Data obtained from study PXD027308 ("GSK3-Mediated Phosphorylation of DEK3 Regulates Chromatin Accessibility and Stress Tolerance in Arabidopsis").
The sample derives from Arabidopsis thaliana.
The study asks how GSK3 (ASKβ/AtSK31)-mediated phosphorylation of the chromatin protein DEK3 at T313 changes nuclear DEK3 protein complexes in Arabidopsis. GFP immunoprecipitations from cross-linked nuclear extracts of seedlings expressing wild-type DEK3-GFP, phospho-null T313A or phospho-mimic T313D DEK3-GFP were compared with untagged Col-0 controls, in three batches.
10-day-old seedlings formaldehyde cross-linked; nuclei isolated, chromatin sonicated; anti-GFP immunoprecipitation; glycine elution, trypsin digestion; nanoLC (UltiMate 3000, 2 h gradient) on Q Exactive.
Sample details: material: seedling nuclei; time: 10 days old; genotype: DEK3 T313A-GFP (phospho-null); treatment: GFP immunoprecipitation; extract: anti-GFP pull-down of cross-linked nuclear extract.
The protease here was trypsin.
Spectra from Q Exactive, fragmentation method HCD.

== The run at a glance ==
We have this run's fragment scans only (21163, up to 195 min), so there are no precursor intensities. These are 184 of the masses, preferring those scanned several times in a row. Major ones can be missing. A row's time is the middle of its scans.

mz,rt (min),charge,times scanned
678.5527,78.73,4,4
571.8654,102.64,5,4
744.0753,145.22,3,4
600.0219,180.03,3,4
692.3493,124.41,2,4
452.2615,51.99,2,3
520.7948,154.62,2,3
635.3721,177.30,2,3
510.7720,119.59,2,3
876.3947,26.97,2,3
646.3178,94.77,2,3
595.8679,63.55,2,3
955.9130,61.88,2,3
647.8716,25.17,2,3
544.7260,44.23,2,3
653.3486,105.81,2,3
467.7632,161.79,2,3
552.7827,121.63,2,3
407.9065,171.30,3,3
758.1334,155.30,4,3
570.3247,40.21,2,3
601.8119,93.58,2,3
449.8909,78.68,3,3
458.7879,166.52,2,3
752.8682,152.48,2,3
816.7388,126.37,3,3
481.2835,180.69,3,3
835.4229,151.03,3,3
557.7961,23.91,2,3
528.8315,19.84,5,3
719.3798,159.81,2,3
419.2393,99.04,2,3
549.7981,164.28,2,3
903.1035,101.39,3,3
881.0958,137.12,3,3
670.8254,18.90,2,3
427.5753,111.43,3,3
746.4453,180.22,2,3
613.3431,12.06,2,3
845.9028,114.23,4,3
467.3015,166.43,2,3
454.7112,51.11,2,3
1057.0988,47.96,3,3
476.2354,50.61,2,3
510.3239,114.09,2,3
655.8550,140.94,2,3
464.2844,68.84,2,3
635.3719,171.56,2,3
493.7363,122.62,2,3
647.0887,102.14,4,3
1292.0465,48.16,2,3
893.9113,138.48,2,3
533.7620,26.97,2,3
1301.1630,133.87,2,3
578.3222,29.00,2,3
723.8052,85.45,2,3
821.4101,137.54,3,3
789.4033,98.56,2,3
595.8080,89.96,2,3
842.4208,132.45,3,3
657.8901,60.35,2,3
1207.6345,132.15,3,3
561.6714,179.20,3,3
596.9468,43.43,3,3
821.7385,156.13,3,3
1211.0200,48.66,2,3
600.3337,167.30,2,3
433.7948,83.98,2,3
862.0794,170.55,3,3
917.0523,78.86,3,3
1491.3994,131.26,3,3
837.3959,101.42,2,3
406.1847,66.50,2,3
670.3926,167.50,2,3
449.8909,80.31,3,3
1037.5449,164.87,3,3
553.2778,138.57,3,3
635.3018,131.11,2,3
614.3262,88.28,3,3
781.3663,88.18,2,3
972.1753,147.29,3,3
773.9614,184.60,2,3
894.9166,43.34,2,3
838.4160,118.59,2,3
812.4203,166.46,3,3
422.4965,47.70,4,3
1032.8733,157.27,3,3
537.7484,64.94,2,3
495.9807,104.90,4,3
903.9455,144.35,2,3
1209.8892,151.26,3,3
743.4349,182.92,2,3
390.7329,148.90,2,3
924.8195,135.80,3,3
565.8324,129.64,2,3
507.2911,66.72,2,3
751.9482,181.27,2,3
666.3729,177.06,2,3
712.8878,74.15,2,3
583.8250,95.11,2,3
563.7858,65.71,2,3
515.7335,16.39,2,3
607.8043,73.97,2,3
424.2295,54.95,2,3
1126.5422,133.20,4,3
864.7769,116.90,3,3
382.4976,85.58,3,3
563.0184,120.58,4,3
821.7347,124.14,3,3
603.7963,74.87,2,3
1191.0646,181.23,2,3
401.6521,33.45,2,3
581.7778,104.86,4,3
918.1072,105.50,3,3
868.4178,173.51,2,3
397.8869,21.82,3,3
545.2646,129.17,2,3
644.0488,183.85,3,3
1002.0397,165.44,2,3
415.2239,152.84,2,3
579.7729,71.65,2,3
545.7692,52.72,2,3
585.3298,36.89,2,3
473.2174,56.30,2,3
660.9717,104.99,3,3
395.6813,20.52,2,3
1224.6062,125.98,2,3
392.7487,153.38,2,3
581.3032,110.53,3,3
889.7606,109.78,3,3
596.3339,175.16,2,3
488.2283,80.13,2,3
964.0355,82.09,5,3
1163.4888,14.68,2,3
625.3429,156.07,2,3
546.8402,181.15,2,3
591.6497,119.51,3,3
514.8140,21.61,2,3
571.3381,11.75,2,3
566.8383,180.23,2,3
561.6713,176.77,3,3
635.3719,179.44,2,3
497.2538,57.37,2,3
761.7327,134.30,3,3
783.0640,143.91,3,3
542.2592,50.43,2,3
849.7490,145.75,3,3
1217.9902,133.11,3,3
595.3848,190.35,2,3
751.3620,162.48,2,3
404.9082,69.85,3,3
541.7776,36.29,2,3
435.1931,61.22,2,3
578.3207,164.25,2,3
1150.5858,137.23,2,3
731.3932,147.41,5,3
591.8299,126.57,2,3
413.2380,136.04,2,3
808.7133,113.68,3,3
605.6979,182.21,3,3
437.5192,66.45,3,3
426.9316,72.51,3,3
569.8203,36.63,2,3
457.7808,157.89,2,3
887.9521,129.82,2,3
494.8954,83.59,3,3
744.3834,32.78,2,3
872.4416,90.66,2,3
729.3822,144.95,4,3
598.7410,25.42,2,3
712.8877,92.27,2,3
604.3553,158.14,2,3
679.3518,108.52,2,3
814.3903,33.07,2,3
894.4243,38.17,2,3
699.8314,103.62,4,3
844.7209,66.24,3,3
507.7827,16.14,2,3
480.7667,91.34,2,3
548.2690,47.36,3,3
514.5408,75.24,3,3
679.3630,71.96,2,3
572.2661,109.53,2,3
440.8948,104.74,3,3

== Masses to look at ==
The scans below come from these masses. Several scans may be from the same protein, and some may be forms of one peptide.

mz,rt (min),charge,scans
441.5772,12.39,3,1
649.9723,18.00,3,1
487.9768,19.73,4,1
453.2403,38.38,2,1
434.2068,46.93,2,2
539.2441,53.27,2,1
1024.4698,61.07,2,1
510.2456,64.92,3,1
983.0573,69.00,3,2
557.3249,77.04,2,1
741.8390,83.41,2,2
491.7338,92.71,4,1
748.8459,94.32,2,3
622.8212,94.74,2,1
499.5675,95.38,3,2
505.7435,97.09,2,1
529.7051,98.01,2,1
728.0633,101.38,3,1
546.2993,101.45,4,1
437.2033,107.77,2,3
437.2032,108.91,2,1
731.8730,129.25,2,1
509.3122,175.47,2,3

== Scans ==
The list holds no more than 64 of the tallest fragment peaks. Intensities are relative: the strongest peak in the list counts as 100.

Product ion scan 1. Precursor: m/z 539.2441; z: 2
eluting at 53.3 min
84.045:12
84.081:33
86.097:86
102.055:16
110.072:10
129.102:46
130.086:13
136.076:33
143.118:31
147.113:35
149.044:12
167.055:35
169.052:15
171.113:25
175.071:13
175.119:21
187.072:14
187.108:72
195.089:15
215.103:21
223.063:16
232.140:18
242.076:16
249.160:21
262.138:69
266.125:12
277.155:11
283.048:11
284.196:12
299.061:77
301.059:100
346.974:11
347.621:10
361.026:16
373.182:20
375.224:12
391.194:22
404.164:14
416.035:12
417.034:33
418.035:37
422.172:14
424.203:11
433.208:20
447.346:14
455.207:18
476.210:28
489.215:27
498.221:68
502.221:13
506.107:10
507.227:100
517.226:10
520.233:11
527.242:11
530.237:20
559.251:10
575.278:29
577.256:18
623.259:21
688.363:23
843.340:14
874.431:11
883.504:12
First choice: DSGELVEDGR selected as M+1, fair, 80%
From: Lysine-specific demethylase JMJ27 (JMJ27, Q8VYB9), if the peptide is right
Ions assigned: imm. E-H2O at 84.05, imm. L/I at 86.10, imm. E at 102.06, a2 at 175.07, y1 at 175.12, y2 at 232.14, b3-H2O at 242.08, y4 at 476.21, precursor-NH3^2 at 530.24, y5 at 575.28, y6 at 688.36, y8 at 874.43

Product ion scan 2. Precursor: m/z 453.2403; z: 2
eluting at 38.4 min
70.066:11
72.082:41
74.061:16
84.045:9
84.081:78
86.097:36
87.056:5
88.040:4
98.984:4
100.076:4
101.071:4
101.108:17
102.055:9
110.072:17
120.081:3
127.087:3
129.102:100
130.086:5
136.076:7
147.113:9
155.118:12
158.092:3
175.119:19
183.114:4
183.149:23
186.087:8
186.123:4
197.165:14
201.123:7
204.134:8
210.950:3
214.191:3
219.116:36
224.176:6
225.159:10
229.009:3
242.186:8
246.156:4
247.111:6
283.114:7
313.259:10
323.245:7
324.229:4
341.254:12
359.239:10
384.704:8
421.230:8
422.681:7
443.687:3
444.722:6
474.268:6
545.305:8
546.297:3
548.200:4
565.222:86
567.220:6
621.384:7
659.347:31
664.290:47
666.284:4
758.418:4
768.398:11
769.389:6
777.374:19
First choice: KIVPSGC[+45.9877]R, good, 90%
From: Large ribosomal subunit protein uL2z (RPL8A, P46286) (or a close relative)
Ions assigned: imm. P at 70.07, imm. V at 72.08, imm. K-NH3 at 84.08, imm. L/I at 86.10, a1 at 101.11, y1-NH3 at 158.09, y1 at 175.12, a2 at 214.19, b2-H2O at 224.18, b2-NH3 at 225.16, b2 at 242.19, y5^2 at 283.11, a3 at 313.26, b3-H2O at 323.25, b3-NH3 at 324.23, b3 at 341.25, precursor-NH3^2 at 444.72, y5-NH3 at 548.20, y5 at 565.22, y6 at 664.29, y7 at 777.37

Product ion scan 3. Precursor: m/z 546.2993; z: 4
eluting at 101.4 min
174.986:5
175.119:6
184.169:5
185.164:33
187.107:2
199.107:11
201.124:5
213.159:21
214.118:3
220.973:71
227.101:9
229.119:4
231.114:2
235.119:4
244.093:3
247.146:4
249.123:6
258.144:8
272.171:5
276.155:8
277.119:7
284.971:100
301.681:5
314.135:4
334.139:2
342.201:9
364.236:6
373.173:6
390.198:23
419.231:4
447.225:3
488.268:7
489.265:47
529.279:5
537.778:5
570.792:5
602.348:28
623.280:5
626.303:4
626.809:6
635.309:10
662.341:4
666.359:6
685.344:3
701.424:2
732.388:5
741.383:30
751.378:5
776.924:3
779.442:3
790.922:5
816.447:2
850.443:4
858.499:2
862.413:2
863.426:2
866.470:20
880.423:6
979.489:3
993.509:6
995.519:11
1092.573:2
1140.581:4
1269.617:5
First choice: LVEFLEKPHATTDVLVNEK, firm, 99%
From: DEK domain-containing chromatin-associated protein 4 (DEK4, F4K4Y5)
Ions assigned: a2 at 185.16, b2 at 213.16, y2-H2O at 258.14, y2 at 276.16, y5^2 at 301.68, b3 at 342.20, y3-NH3 at 373.17, y3 at 390.20, b4 at 489.27, b5 at 602.35, internal PHATTD at 623.28, y12^2 at 662.34, y6 at 701.42, b13-H2O^2 at 732.39, b13^2 at 741.38, b14^2 at 790.92, y7 at 816.45

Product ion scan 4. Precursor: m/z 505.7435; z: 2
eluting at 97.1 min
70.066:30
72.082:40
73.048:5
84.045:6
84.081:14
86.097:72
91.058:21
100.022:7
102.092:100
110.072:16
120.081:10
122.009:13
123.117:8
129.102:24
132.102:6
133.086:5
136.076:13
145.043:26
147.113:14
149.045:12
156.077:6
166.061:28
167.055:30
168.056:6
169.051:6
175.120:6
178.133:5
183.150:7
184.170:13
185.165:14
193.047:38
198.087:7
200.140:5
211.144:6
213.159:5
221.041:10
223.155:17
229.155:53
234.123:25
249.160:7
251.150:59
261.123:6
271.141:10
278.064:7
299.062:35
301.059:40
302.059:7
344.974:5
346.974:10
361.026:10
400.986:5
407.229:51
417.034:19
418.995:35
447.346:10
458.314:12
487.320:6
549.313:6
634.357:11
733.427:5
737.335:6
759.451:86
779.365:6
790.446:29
First choice: AC[+45.9877]GVNIPYK, good, 90%
From: Non-specific lipid-transfer protein 1 (LTP1, Q42589)
Ions assigned: imm. P at 70.07, imm. V at 72.08, imm. K-NH3 at 84.08, imm. L/I at 86.10, y1-H2O at 129.10, imm. Y at 136.08, y1 at 147.11, a2 at 193.05, b2 at 221.04, internal GVN at 271.14, b3 at 278.06, y3 at 407.23, y5 at 634.36, y6 at 733.43, y7 at 790.45

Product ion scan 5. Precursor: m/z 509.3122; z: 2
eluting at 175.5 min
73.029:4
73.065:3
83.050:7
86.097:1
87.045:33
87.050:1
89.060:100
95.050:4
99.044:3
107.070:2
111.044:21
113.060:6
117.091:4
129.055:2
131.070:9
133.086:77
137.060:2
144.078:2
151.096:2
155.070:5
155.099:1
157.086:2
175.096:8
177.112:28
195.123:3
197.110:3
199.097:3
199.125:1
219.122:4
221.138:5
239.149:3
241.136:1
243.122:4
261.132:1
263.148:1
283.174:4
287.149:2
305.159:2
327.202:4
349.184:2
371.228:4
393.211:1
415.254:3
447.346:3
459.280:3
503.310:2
First choice: unassigned

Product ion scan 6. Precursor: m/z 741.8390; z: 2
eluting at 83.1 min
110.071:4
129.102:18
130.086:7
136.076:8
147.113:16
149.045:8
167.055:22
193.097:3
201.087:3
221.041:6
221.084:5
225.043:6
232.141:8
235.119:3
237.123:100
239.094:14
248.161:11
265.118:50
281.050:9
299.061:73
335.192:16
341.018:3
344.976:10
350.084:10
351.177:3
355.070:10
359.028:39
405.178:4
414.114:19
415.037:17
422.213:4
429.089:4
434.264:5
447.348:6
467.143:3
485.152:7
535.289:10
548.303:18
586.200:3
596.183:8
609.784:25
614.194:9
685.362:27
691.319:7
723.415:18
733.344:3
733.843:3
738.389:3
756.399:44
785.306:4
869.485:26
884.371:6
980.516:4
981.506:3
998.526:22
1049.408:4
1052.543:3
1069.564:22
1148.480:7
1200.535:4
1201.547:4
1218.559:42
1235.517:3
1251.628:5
First choice: TYC[+45.9877]AEIAHNVSTK, good, 90%
From: Large ribosomal subunit protein eL32z (RPL32A, P49211)
Ions assigned: imm. H at 110.07, y1-H2O at 129.10, y1-NH3 at 130.09, imm. Y at 136.08, y1 at 147.11, internal AE at 201.09, internal C[+45.9877]A at 221.04, a2 at 237.12, y2 at 248.16, b2 at 265.12, y3 at 335.19, internal C[+45.9877]AE at 350.08, internal HNV at 351.18, b3 at 414.11, internal AHNV at 422.21, y4 at 434.26, b4-H2O at 467.14, b4 at 485.15, y10^2 at 535.29, y5 at 548.30, a5 at 586.20, b5-H2O at 596.18, y11^2 at 609.78, b5 at 614.19, y6 at 685.36, y12^2 at 691.32, y7-H2O at 738.39, y7 at 756.40, y8 at 869.49, y9-H2O at 980.52, y9-NH3 at 981.51, y9 at 998.53, b9 at 1049.41, y10-NH3 at 1052.54, y10 at 1069.56, b10 at 1148.48, y11 at 1218.56, b11 at 1235.52

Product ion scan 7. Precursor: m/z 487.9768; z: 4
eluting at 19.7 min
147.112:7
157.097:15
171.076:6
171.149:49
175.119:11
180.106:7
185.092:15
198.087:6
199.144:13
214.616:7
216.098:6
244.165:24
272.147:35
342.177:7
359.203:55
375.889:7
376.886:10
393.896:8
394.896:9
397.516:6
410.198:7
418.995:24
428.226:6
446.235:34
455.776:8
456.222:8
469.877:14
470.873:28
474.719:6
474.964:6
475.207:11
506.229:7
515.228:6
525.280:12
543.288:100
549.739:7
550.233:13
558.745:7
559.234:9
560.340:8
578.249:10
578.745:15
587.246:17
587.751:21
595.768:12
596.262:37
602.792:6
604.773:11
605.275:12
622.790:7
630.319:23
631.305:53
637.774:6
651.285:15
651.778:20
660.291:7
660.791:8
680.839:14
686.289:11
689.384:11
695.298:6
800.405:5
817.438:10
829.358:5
First choice: QSLGHGQ[Deamidated]HGSGSGQSPSPSR, tentative, 60% or QSLGHGQHGSGSGQ[Deamidated]SPSPSR, speculative, 20%
Same sequence; the site is what is uncertain.
Ions assigned, taking the likeliest candidate: internal SP-CO at 157.10, y1 at 175.12, y3^2 at 180.11, internal SP at 185.09, b2-H2O at 198.09, y4-H2O^2 at 214.62, b2 at 216.10, y5^2 at 272.15, y3-NH3 at 342.18, y3 at 359.20, y4-H2O at 428.23, y4 at 446.24, b11-H2O^2 at 515.23, y5-H2O at 525.28, y5 at 543.29, b12-H2O^2 at 558.75, b12-NH3^2 at 559.23, b13-NH3^2 at 587.75, b13^2 at 596.26, y6 at 630.32, b14-H2O^2 at 651.29, b14-NH3^2 at 651.78, b14^2 at 660.29, b14^2 iso1 at 660.79, b15-NH3^2 at 695.30, b8-NH3 at 829.36

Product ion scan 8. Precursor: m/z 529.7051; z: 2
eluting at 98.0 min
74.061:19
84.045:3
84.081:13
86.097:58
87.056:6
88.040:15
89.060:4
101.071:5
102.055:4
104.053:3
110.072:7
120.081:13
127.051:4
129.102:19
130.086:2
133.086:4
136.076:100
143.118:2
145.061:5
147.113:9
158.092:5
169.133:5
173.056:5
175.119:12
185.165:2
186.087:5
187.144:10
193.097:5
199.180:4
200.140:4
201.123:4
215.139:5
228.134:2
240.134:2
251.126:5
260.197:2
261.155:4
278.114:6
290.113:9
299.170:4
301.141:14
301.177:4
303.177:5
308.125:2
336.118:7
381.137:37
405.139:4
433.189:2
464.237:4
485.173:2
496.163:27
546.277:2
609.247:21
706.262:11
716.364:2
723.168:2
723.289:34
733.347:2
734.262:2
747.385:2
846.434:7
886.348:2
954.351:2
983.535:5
First choice: DGYNLDGC[+45.9877]R, good, 90%
From: Serine/arginine-rich splicing factor SR34A (SR34A, A2RVS6)
Ions assigned: imm. L/I at 86.10, imm. N at 87.06, a1 at 88.04, imm. Y at 136.08, a2 at 145.06, y1-NH3 at 158.09, b2 at 173.06, y1 at 175.12, internal NL-CO at 200.14, internal NL at 228.13, internal YN at 278.11, a3 at 308.13, b3 at 336.12, y3 at 381.14, y4 at 496.16, y5 at 609.25, y6-NH3 at 706.26, y6 at 723.29, y7 at 886.35

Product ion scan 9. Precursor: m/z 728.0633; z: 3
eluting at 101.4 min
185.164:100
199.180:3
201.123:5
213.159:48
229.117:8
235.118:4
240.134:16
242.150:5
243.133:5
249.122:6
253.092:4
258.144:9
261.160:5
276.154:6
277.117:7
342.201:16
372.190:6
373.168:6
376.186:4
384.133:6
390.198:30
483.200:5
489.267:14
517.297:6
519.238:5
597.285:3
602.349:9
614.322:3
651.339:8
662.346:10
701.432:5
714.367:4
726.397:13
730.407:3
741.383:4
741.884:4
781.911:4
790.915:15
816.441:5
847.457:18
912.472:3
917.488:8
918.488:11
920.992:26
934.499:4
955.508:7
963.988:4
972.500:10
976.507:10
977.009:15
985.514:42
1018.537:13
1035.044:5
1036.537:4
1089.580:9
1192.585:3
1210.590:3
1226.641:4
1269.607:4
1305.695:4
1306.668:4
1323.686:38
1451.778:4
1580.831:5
The same neutral mass as scan 3, at another charge and at about the same time. The peaks in common include that scan's b4, b5, b13^2, b14^2, y2, y3, y7 and y12^2.
First choice: LVEFLEKPHATTDVLVNEK, firm, 99%
From: DEK domain-containing chromatin-associated protein 4 (DEK4, F4K4Y5)
Ions assigned: a2 at 185.16, internal VE-CO at 201.12, b2 at 213.16, internal VE at 229.12, internal PH at 235.12, internal LE at 243.13, internal EF-CO at 249.12, y2-H2O at 258.14, internal FL at 261.16, y2 at 276.15, internal EF at 277.12, b3 at 342.20, y3-H2O at 372.19, y3-NH3 at 373.17, internal VEF at 376.19, y3 at 390.20, b4 at 489.27, b5 at 602.35, y12^2 at 662.35, y13^2 at 726.40, b13^2 at 741.38, b13^2 iso1 at 741.88, b14-H2O^2 at 781.91, b14^2 at 790.92, y7 at 816.44, b15^2 at 847.46, y16-NH3^2 at 912.47, y8 at 917.49, y16^2 at 920.99, y17-H2O^2 at 976.51, y17-NH3^2 at 977.01, y17^2 at 985.51, y9 at 1018.54, y18^2 at 1035.04, y10 at 1089.58, y11 at 1226.64, y12-NH3 at 1306.67, y12 at 1323.69, y13 at 1451.78, b14 at 1580.83

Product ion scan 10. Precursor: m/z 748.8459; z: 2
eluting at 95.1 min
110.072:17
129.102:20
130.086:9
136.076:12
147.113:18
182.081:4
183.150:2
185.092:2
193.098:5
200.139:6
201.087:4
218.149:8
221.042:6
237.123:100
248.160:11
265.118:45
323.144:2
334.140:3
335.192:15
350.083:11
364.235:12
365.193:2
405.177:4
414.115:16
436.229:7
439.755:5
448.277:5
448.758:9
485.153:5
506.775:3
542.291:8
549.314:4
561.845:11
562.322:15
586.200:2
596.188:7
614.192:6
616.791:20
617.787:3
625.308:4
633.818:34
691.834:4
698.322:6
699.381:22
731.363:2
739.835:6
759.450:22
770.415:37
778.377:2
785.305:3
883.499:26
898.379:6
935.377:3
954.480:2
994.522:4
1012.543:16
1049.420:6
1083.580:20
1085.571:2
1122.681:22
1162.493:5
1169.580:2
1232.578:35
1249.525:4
First choice: TYC[+45.9877]AEIAHNISTK, good, 90%
From: Large ribosomal subunit protein eL32y (RPL32B, Q9FHG2)
Ions assigned: imm. H at 110.07, y1-H2O at 129.10, y1-NH3 at 130.09, imm. Y at 136.08, y1 at 147.11, internal AE at 201.09, internal C[+45.9877]A at 221.04, a2 at 237.12, y2 at 248.16, b2 at 265.12, internal AHN at 323.14, y3 at 335.19, internal C[+45.9877]AE at 350.08, internal HNI at 365.19, b3 at 414.12, internal IAHN at 436.23, y4 at 448.28, b4 at 485.15, y9^2 at 506.78, y10^2 at 542.29, y5 at 562.32, a5 at 586.20, b5-H2O at 596.19, b5 at 614.19, y11^2 at 616.79, y12^2 at 698.32, y6 at 699.38, precursor-H2O^2 at 739.84, y7 at 770.42, y8 at 883.50, b8 at 935.38, y9-H2O at 994.52, y9 at 1012.54, b9 at 1049.42, y10 at 1083.58, b10 at 1162.49, y11 at 1232.58, b11 at 1249.53

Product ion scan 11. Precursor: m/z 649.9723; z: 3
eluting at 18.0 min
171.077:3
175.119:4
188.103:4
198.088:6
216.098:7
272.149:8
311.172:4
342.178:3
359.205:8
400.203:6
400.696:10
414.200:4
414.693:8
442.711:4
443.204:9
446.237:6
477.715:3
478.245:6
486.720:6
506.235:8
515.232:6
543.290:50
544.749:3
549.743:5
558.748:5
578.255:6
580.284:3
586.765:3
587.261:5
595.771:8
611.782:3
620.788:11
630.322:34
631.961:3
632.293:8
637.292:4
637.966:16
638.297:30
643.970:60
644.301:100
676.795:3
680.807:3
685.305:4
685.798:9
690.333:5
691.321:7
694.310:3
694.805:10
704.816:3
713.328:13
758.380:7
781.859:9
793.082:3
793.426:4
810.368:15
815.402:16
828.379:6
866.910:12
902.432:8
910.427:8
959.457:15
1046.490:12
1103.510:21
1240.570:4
First choice: QSLGHGQHGSGSGQSPSPSR, firm, 99%
Ions assigned: y1 at 175.12, a2 at 188.10, b2-H2O at 198.09, b2 at 216.10, y5^2 at 272.15, b3-H2O at 311.17, y3-NH3 at 342.18, y3 at 359.21, b8-H2O^2 at 414.20, b8-NH3^2 at 414.69, b9-H2O^2 at 442.71, b9-NH3^2 at 443.20, y4 at 446.24, b10-NH3^2 at 486.72, b5-NH3 at 506.24, b11-NH3^2 at 515.23, y5 at 543.29, b12-NH3^2 at 558.75, b6 at 580.28, b13-H2O^2 at 586.77, b13-NH3^2 at 587.26, b13^2 at 595.77, y13-H2O^2 at 611.78, y13^2 at 620.79, y6 at 630.32, precursor-H2O^3 at 643.97, precursor-NH3^3 at 644.30, b7-H2O at 690.33, b7-NH3 at 691.32, b15-H2O^2 at 694.31, b15-NH3^2 at 694.81, y15-NH3^2 at 704.82, y15^2 at 713.33, y7 at 758.38, y16^2 at 781.86, y17^2 at 810.37, y8 at 815.40, b8-NH3 at 828.38, y18^2 at 866.91, b9 at 902.43, y19^2 at 910.43, y10 at 959.46, y12 at 1103.51, y13 at 1240.57

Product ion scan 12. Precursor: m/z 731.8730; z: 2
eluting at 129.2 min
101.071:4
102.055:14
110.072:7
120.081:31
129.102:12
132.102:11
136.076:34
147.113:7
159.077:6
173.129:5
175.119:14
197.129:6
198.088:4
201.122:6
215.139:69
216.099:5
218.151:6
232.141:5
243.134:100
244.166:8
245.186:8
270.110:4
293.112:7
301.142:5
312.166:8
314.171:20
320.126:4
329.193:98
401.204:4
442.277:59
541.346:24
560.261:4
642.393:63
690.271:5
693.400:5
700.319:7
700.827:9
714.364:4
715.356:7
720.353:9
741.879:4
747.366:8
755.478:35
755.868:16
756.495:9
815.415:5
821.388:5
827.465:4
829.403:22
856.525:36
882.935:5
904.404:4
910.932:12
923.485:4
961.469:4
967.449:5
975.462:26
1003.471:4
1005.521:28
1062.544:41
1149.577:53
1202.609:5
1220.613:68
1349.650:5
First choice: LEASGC[+45.9877]TLTVLPGR, good, 90%
From: Large ribosomal subunit protein uL15c (RPL15, P25873)
Ions assigned: imm. E at 102.06, internal AS at 159.08, internal TV-CO at 173.13, y1 at 175.12, internal ASG-H2O at 198.09, internal TV at 201.12, a2 at 215.14, internal ASG at 216.10, y2 at 232.14, b2 at 243.13, y3-NH3 at 312.17, b3 at 314.17, y3 at 329.19, b4 at 401.20, y4 at 442.28, y5 at 541.35, y6 at 642.39, y7 at 755.48, y8 at 856.53, y9 at 1005.52, y10 at 1062.54, y11 at 1149.58, y12-H2O at 1202.61, y12 at 1220.61, y13 at 1349.65

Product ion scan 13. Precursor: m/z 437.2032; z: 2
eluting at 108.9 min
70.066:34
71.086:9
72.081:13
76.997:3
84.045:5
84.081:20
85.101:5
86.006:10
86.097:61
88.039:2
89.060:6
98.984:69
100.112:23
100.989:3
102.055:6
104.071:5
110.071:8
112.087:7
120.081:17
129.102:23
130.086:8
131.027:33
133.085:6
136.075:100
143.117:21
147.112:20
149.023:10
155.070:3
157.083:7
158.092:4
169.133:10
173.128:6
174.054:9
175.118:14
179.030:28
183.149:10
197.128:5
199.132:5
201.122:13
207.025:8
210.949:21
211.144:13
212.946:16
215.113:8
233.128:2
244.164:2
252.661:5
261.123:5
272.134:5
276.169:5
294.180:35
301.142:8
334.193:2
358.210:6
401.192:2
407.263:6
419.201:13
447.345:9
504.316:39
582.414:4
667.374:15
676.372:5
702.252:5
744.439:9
First choice: GC[+45.9877]YPIFK, good, 90%
From: Large ribosomal subunit protein uL22c (rpl22, P56795)
Ions assigned: imm. P at 70.07, imm. K-NH3 at 84.08, imm. L/I at 86.10, imm. F at 120.08, y1-H2O at 129.10, y1-NH3 at 130.09, imm. Y at 136.08, y1 at 147.11, a2 at 179.03, internal PI-CO at 183.15, b2 at 207.03, internal PI at 211.14, internal YP-CO at 233.13, y4^2 at 252.66, internal YP at 261.12, y2-H2O at 276.17, y2 at 294.18, y5^2 at 334.19, internal PIF at 358.21, y3 at 407.26, y4 at 504.32, y5 at 667.37

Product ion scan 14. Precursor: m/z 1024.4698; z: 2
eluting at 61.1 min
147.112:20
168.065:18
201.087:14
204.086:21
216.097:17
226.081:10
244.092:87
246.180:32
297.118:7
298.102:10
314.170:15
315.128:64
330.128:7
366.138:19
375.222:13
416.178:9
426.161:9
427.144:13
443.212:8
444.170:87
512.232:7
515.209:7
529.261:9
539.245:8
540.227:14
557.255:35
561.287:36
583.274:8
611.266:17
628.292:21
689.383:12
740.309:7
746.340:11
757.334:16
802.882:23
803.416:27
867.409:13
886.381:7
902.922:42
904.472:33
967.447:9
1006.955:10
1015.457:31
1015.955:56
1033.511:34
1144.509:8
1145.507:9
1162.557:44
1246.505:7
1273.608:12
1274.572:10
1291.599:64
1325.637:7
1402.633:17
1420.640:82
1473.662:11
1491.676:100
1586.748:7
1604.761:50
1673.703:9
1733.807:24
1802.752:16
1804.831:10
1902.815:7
First choice: NEAELAEEEETNKGEEVK, firm, 99%
From: DEK domain-containing chromatin-associated protein 4 (DEK4, F4K4Y5)
Ions assigned: y1 at 147.11, internal EA at 201.09, a2 at 216.10, b2-H2O at 226.08, b2 at 244.09, y2 at 246.18, b3-H2O at 297.12, b3-NH3 at 298.10, internal AEL at 314.17, b3 at 315.13, internal EAE at 330.13, y3 at 375.22, a4 at 416.18, b4-H2O at 426.16, b4-NH3 at 427.14, internal EAEL at 443.21, b4 at 444.17, a5 at 529.26, b5-H2O at 539.25, b5-NH3 at 540.23, b5 at 557.26, y5 at 561.29, b6-NH3 at 611.27, b6 at 628.29, y6 at 689.38, b7-NH3 at 740.31, y13^2 at 746.34, b7 at 757.33, y14^2 at 802.88, y7 at 803.42, y15^2 at 867.41, b8 at 886.38, y16^2 at 902.92, y8 at 904.47, y17^2 at 967.45, precursor-H2O^2 at 1015.46, precursor-NH3^2 at 1015.96, y9 at 1033.51, y10 at 1162.56, y11-NH3 at 1274.57, y11 at 1291.60, y12-H2O at 1402.63, y12 at 1420.64, y13-H2O at 1473.66, y13 at 1491.68, y14-H2O at 1586.75, y14 at 1604.76, b15 at 1673.70, y15 at 1733.81, b16 at 1802.75, y16 at 1804.83

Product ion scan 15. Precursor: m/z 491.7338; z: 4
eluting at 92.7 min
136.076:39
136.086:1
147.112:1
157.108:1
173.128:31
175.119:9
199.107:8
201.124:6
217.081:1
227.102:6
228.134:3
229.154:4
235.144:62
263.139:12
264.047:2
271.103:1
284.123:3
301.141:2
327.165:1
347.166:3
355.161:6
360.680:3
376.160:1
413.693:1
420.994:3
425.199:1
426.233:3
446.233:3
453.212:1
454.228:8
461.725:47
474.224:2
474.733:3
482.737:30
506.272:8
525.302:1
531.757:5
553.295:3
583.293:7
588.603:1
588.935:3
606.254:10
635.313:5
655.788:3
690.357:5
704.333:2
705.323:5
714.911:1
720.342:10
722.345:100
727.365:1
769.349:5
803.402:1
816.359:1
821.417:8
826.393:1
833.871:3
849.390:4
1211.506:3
First choice: SIPEGAVVC[+45.9877]NVEHHVGDR, good, 90%
From: Large ribosomal subunit protein uL2z (RPL8A, P46286)
Ions assigned: y1-H2O at 157.11, a2 at 173.13, y1 at 175.12, b2 at 201.12, internal GAV at 228.13, internal PEG at 284.12, y3 at 347.17, internal PEGA at 355.16, y6^2 at 360.68, y7^2 at 425.20, y4 at 446.23, internal PEGAV at 454.23, y8^2 at 474.73, y9^2 at 531.76, internal PEGAVV at 553.30, y5 at 583.29, y16^3 at 588.60, y10^2 at 606.25, y11^2 at 655.79, y12^2 at 705.32, y6 at 720.34, y14^2 at 769.35, y15^2 at 833.87, y7 at 849.39, y10 at 1211.51

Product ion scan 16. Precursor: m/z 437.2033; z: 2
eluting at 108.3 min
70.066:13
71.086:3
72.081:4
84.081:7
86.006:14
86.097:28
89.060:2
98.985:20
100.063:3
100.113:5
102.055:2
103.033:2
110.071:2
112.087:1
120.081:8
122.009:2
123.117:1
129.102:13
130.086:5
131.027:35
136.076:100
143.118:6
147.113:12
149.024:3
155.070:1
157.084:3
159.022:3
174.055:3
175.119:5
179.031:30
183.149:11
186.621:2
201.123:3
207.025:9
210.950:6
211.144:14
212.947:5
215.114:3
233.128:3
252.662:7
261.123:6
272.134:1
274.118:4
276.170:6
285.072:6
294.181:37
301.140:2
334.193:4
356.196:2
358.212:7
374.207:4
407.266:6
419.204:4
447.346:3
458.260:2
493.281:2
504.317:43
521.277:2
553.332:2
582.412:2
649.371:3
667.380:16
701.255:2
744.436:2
The same precursor as scan 13. The peaks in common include that scan's b2, y1, y2, y3, y4, y4^2, y5 and y5^2.
First choice: GC[+45.9877]YPIFK, good, 90%
From: Large ribosomal subunit protein uL22c (rpl22, P56795)
Ions assigned: imm. P at 70.07, imm. K-NH3 at 84.08, imm. L/I at 86.10, imm. F at 120.08, y1-H2O at 129.10, y1-NH3 at 130.09, imm. Y at 136.08, y1 at 147.11, a2 at 179.03, internal PI-CO at 183.15, b2 at 207.03, internal PI at 211.14, internal YP-CO at 233.13, y4^2 at 252.66, internal YP at 261.12, y2-H2O at 276.17, y2 at 294.18, y5^2 at 334.19, internal PIF at 358.21, internal YPI at 374.21, y3 at 407.27, y4 at 504.32, internal YPIF at 521.28, y5 at 667.38

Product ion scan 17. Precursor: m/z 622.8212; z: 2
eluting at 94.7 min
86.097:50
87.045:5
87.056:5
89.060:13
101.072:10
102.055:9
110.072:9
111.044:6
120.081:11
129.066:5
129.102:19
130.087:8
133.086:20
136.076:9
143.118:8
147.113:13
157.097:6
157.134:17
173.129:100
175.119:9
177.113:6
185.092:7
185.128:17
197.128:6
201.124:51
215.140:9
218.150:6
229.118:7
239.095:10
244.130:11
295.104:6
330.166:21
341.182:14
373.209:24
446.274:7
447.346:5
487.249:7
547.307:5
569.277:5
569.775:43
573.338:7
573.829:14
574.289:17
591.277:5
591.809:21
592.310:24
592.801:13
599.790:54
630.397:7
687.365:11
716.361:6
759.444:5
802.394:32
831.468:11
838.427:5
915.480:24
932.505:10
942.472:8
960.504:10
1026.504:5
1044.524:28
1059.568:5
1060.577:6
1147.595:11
First choice: SIEIDISNPEK, firm, 99%
From: Lysine-specific demethylase JMJ27 (JMJ27, Q8VYB9)
Ions assigned: imm. L/I at 86.10, imm. N at 87.06, imm. E at 102.06, y1-H2O at 129.10, y1-NH3 at 130.09, y1 at 147.11, a2 at 173.13, b2 at 201.12, internal ID at 229.12, b3 at 330.17, y3 at 373.21, y4 at 487.25, y5 at 574.29, y6 at 687.37, y7 at 802.39, y8 at 915.48, y9-H2O at 1026.50, y9 at 1044.52

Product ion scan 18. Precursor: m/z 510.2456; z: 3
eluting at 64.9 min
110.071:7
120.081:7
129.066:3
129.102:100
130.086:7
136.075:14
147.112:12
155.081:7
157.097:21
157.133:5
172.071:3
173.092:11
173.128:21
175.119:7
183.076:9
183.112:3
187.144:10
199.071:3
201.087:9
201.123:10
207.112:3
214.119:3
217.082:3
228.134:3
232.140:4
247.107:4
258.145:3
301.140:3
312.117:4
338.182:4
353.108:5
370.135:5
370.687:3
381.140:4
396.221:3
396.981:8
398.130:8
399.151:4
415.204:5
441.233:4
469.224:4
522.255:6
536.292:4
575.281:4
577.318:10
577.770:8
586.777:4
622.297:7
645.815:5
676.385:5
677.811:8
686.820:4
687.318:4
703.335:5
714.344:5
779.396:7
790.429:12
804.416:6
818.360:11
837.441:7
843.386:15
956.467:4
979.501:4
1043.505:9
First choice: GVEAESIEEM[Oxidation]YKK, firm, 99%
From: Large ribosomal subunit protein uL18y (RPL5B, P49227)
Ions assigned: a2 at 129.10, y1-NH3 at 130.09, imm. Y at 136.08, y1 at 147.11, b2 at 157.10, internal EA-CO at 173.09, internal SI-CO at 173.13, internal EA-H2O at 183.08, internal SI-H2O at 183.11, internal ES-H2O at 199.07, internal EA at 201.09, internal SI at 201.12, internal ES at 217.08, a3 at 258.15, y8^2 at 522.26, y9-H2O^2 at 577.77, y9^2 at 586.78, y10^2 at 622.30, y11-H2O^2 at 677.81, y11^2 at 686.82, y11^2 iso1 at 687.32, y5 at 714.34, y6-CH4SO at 779.40, y6 at 843.39, y7 at 956.47, y8-CH4SO at 979.50, y8 at 1043.51

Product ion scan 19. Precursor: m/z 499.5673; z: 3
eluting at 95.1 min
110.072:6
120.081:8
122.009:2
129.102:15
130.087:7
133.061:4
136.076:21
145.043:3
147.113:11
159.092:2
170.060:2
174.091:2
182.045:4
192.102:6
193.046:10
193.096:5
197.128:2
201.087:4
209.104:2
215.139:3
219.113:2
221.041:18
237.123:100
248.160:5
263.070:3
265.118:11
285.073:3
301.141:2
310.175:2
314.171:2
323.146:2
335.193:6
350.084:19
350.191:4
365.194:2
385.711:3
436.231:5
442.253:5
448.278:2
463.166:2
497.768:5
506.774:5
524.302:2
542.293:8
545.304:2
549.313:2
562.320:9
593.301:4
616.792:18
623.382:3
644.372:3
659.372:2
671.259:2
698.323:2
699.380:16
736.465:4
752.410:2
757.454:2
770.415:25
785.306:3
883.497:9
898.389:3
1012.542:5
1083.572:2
Same neutral mass as scan 10, at another charge and at about the same time. The peaks in common include scan 10's y7, y8, y9, y9^2, y10, y10^2, y11^2 and y12^2.
First choice: TYC[+45.9877]AEIAHNISTK, good, 90%
From: Large ribosomal subunit protein eL32y (RPL32B, Q9FHG2)
Ions assigned: imm. H at 110.07, y1-H2O at 129.10, y1-NH3 at 130.09, imm. Y at 136.08, y1 at 147.11, internal C[+45.9877]A-CO at 193.05, internal AE at 201.09, internal AH at 209.10, internal C[+45.9877]A at 221.04, a2 at 237.12, y2 at 248.16, b2 at 265.12, internal AEI at 314.17, internal AHN at 323.15, y3 at 335.19, internal C[+45.9877]AE at 350.08, y6^2 at 350.19, internal HNI at 365.19, y7^2 at 385.71, internal IAHN at 436.23, y8^2 at 442.25, y4 at 448.28, internal C[+45.9877]AEI at 463.17, y9-H2O^2 at 497.77, y9^2 at 506.77, y10^2 at 542.29, y5 at 562.32, y11^2 at 616.79, y12^2 at 698.32, y6 at 699.38, y7-H2O at 752.41, y7 at 770.42, y8 at 883.50, y9 at 1012.54, y10 at 1083.57

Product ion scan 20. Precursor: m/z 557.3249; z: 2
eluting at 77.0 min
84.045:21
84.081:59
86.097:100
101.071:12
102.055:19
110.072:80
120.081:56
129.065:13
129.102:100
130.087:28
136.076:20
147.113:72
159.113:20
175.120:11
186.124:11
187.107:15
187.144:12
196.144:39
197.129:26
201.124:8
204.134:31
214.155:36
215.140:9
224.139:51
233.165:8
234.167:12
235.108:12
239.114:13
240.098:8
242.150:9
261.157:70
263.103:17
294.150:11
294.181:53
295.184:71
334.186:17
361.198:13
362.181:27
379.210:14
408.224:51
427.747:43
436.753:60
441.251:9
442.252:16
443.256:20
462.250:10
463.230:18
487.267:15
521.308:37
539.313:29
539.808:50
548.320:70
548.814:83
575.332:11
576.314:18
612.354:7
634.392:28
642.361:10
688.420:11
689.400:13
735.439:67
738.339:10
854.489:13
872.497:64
First choice: QLHTILFGGK, firm, 99%
From: DEK domain-containing chromatin-associated protein 4 (DEK4, F4K4Y5)
Ions assigned: imm. Q-NH3 at 84.05, imm. K-NH3 at 84.08, imm. L/I at 86.10, a1 at 101.07, imm. H at 110.07, imm. F at 120.08, y1-H2O at 129.10, y1-NH3 at 130.09, y1 at 147.11, y2-H2O at 186.12, y2-NH3 at 187.11, internal TI-CO at 187.14, internal TI-H2O at 197.13, y2 at 204.13, a2 at 214.16, internal TI at 215.14, b2-H2O at 224.14, internal HT at 239.11, b2 at 242.15, y3 at 261.16, b3-H2O at 361.20, b3-NH3 at 362.18, b3 at 379.21, y4 at 408.22, y8-H2O^2 at 427.75, y8^2 at 436.75, b4-H2O at 462.25, b4-NH3 at 463.23, y5 at 521.31, precursor-H2O^2 at 548.32, precursor-NH3^2 at 548.81, b5-H2O at 575.33, b5-NH3 at 576.31, y6 at 634.39, b6-H2O at 688.42, b6-NH3 at 689.40, y7 at 735.44, y8-H2O at 854.49, y8 at 872.50

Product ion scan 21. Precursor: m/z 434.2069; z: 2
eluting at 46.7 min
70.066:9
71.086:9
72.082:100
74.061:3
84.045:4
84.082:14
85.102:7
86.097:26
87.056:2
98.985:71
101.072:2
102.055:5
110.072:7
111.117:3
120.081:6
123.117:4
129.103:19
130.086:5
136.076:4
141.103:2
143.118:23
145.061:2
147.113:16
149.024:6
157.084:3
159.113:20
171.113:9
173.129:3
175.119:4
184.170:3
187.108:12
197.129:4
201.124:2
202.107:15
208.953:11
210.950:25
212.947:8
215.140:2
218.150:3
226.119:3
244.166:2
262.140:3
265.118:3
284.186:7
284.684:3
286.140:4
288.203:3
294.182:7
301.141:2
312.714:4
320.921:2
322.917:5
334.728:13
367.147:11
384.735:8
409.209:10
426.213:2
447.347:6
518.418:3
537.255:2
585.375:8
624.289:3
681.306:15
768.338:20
First choice: VSGSGIC[+45.9877]AK, good, 90%
From: Large ribosomal subunit protein uL13z (RPL13AA, Q9SFU1) (or a close relative)
Ions assigned: imm. V at 72.08, imm. K-NH3 at 84.08, imm. L/I at 86.10, y1-H2O at 129.10, y1-NH3 at 130.09, y1 at 147.11, a2 at 159.11, b2 at 187.11, y2-NH3 at 201.12, y2 at 218.15, b3-H2O at 226.12, y3 at 367.15, y5 at 537.26, y6 at 624.29, y7 at 681.31, y8 at 768.34

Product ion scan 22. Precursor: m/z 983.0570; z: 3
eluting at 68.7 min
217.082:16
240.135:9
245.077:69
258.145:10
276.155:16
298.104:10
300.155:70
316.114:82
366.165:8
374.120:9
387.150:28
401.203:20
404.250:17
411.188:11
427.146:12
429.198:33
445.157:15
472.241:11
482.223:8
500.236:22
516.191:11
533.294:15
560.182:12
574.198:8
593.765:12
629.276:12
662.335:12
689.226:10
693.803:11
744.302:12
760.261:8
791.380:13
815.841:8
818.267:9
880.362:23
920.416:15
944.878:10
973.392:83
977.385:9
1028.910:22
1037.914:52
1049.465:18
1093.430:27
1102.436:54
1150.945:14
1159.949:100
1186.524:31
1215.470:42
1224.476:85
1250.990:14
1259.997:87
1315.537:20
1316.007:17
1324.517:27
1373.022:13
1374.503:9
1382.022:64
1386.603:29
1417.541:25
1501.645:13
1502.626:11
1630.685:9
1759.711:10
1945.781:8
First choice: LADEAEDEEGEEEDAEHEEEEEKEK, firm, 99%
From: DEK domain-containing chromatin-associated protein 4 (DEK4, F4K4Y5)
Ions assigned: internal DE-CO at 217.08, internal DE at 245.08, y2-H2O at 258.15, y2 at 276.16, internal ADE-H2O at 298.10, b3 at 300.16, internal ADE at 316.11, internal EDE at 374.12, internal ADEA at 387.15, a4 at 401.20, y3 at 404.25, b4-H2O at 411.19, b4 at 429.20, internal DEAE at 445.16, a5 at 472.24, b5-H2O at 482.22, b5 at 500.24, y4 at 533.29, y9^2 at 593.77, b6 at 629.28, y5 at 662.34, y11^2 at 693.80, b7 at 744.30, y6 at 791.38, y13^2 at 815.84, y14^2 at 880.36, y7 at 920.42, y15^2 at 944.88, y16^2 at 973.39, precursor-NH3^3 at 977.39, y17-H2O^2 at 1028.91, y17^2 at 1037.91, y8 at 1049.47, y18-H2O^2 at 1093.43, y18^2 at 1102.44, y19-H2O^2 at 1150.95, y19^2 at 1159.95, y9 at 1186.52, y20-H2O^2 at 1215.47, y20^2 at 1224.48, y21-H2O^2 at 1250.99, y21^2 at 1260.00, y22-NH3^2 at 1316.01, y22^2 at 1324.52, y23-H2O^2 at 1373.02, y23^2 at 1382.02, y11 at 1386.60, y24^2 at 1417.54, y13 at 1630.69, y14 at 1759.71, y16 at 1945.78

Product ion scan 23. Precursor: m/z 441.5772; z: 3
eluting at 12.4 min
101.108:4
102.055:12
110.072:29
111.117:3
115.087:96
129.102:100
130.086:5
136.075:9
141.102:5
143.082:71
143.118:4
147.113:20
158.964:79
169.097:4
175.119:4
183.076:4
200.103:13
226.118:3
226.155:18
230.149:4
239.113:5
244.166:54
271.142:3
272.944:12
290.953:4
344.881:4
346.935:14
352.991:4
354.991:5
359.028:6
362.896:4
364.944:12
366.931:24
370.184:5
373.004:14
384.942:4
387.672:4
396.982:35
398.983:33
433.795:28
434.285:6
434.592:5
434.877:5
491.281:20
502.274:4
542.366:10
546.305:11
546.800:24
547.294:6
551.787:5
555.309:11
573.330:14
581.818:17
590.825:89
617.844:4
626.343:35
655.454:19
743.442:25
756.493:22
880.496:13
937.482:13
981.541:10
First choice: AAAQTHGISNKPK, firm, 99%
From: Transcription initiation factor IIE subunit beta (At4g20330, A0A178UVI2)
Ions assigned: imm. K at 101.11, imm. H at 110.07, a2 at 115.09, y1-H2O at 129.10, y1-NH3 at 130.09, b2 at 143.08, y1 at 147.11, internal AQ at 200.10, y2-H2O at 226.16, internal TH at 239.11, y2 at 244.17, internal AAQ at 271.14, y9^2 at 491.28, y10-H2O^2 at 546.31, y10-NH3^2 at 546.80, y10^2 at 555.31, y5 at 573.33, y11-H2O^2 at 581.82, y11^2 at 590.83, y12^2 at 626.34, y7 at 743.44, y8 at 880.50, y9 at 981.54

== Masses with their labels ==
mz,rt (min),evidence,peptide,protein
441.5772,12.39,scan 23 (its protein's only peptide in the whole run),AAAQTHGISNKPK,Transcription initiation factor IIE subunit beta (A0A178UVI2) (rests on one peptide)
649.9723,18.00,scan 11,QSLGHGQHGSGSGQSPSPSR,-
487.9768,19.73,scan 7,QSLGHGQ[Deamidated]HGSGSGQSPSPSR (uncertain),-
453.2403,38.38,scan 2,KIVPSGC[+45.9877]R,RPL8A (or a close relative)
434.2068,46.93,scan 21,VSGSGIC[+45.9877]AK,RPL13AA (or a close relative)
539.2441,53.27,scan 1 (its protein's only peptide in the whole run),DSGELVEDGR selected as M+1 (uncertain),"JMJ27, if the peptide is right (rests on one peptide)"
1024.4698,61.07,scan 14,NEAELAEEEETNKGEEVK,DEK4
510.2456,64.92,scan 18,GVEAESIEEM[Oxidation]YKK,RPL5B
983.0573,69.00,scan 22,LADEAEDEEGEEEDAEHEEEEEKEK,DEK4
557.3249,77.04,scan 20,QLHTILFGGK,DEK4
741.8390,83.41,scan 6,TYC[+45.9877]AEIAHNVSTK,RPL32A
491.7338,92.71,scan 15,SIPEGAVVC[+45.9877]NVEHHVGDR,RPL8A
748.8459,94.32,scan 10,TYC[+45.9877]AEIAHNISTK,RPL32B
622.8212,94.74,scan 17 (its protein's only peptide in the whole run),SIEIDISNPEK,JMJ27 (rests on one peptide)
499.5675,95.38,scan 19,TYC[+45.9877]AEIAHNISTK,RPL32B
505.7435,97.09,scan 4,AC[+45.9877]GVNIPYK,LTP1
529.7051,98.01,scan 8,DGYNLDGC[+45.9877]R,SR34A
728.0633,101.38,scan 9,LVEFLEKPHATTDVLVNEK,DEK4
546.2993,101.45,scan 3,LVEFLEKPHATTDVLVNEK,DEK4
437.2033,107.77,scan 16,GC[+45.9877]YPIFK,rpl22
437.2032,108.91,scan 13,GC[+45.9877]YPIFK,rpl22
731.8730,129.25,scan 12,LEASGC[+45.9877]TLTVLPGR,RPL15
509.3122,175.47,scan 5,unlabelled,-

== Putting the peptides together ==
- Scans 2 and 15: 2 peptides of Large ribosomal subunit protein uL2z (RPL8A, P46286). These scans cover residues 106-123 and 156-163 of its 258 residues. 1 of the peptides could also come from a close relative.
- Scans 3, 9, 14, 20 and 22: 4 peptides of DEK domain-containing chromatin-associated protein 4 (DEK4, F4K4Y5). These scans cover residues 199-216, 385-394, 461-479 and 742-766 of its 778 residues.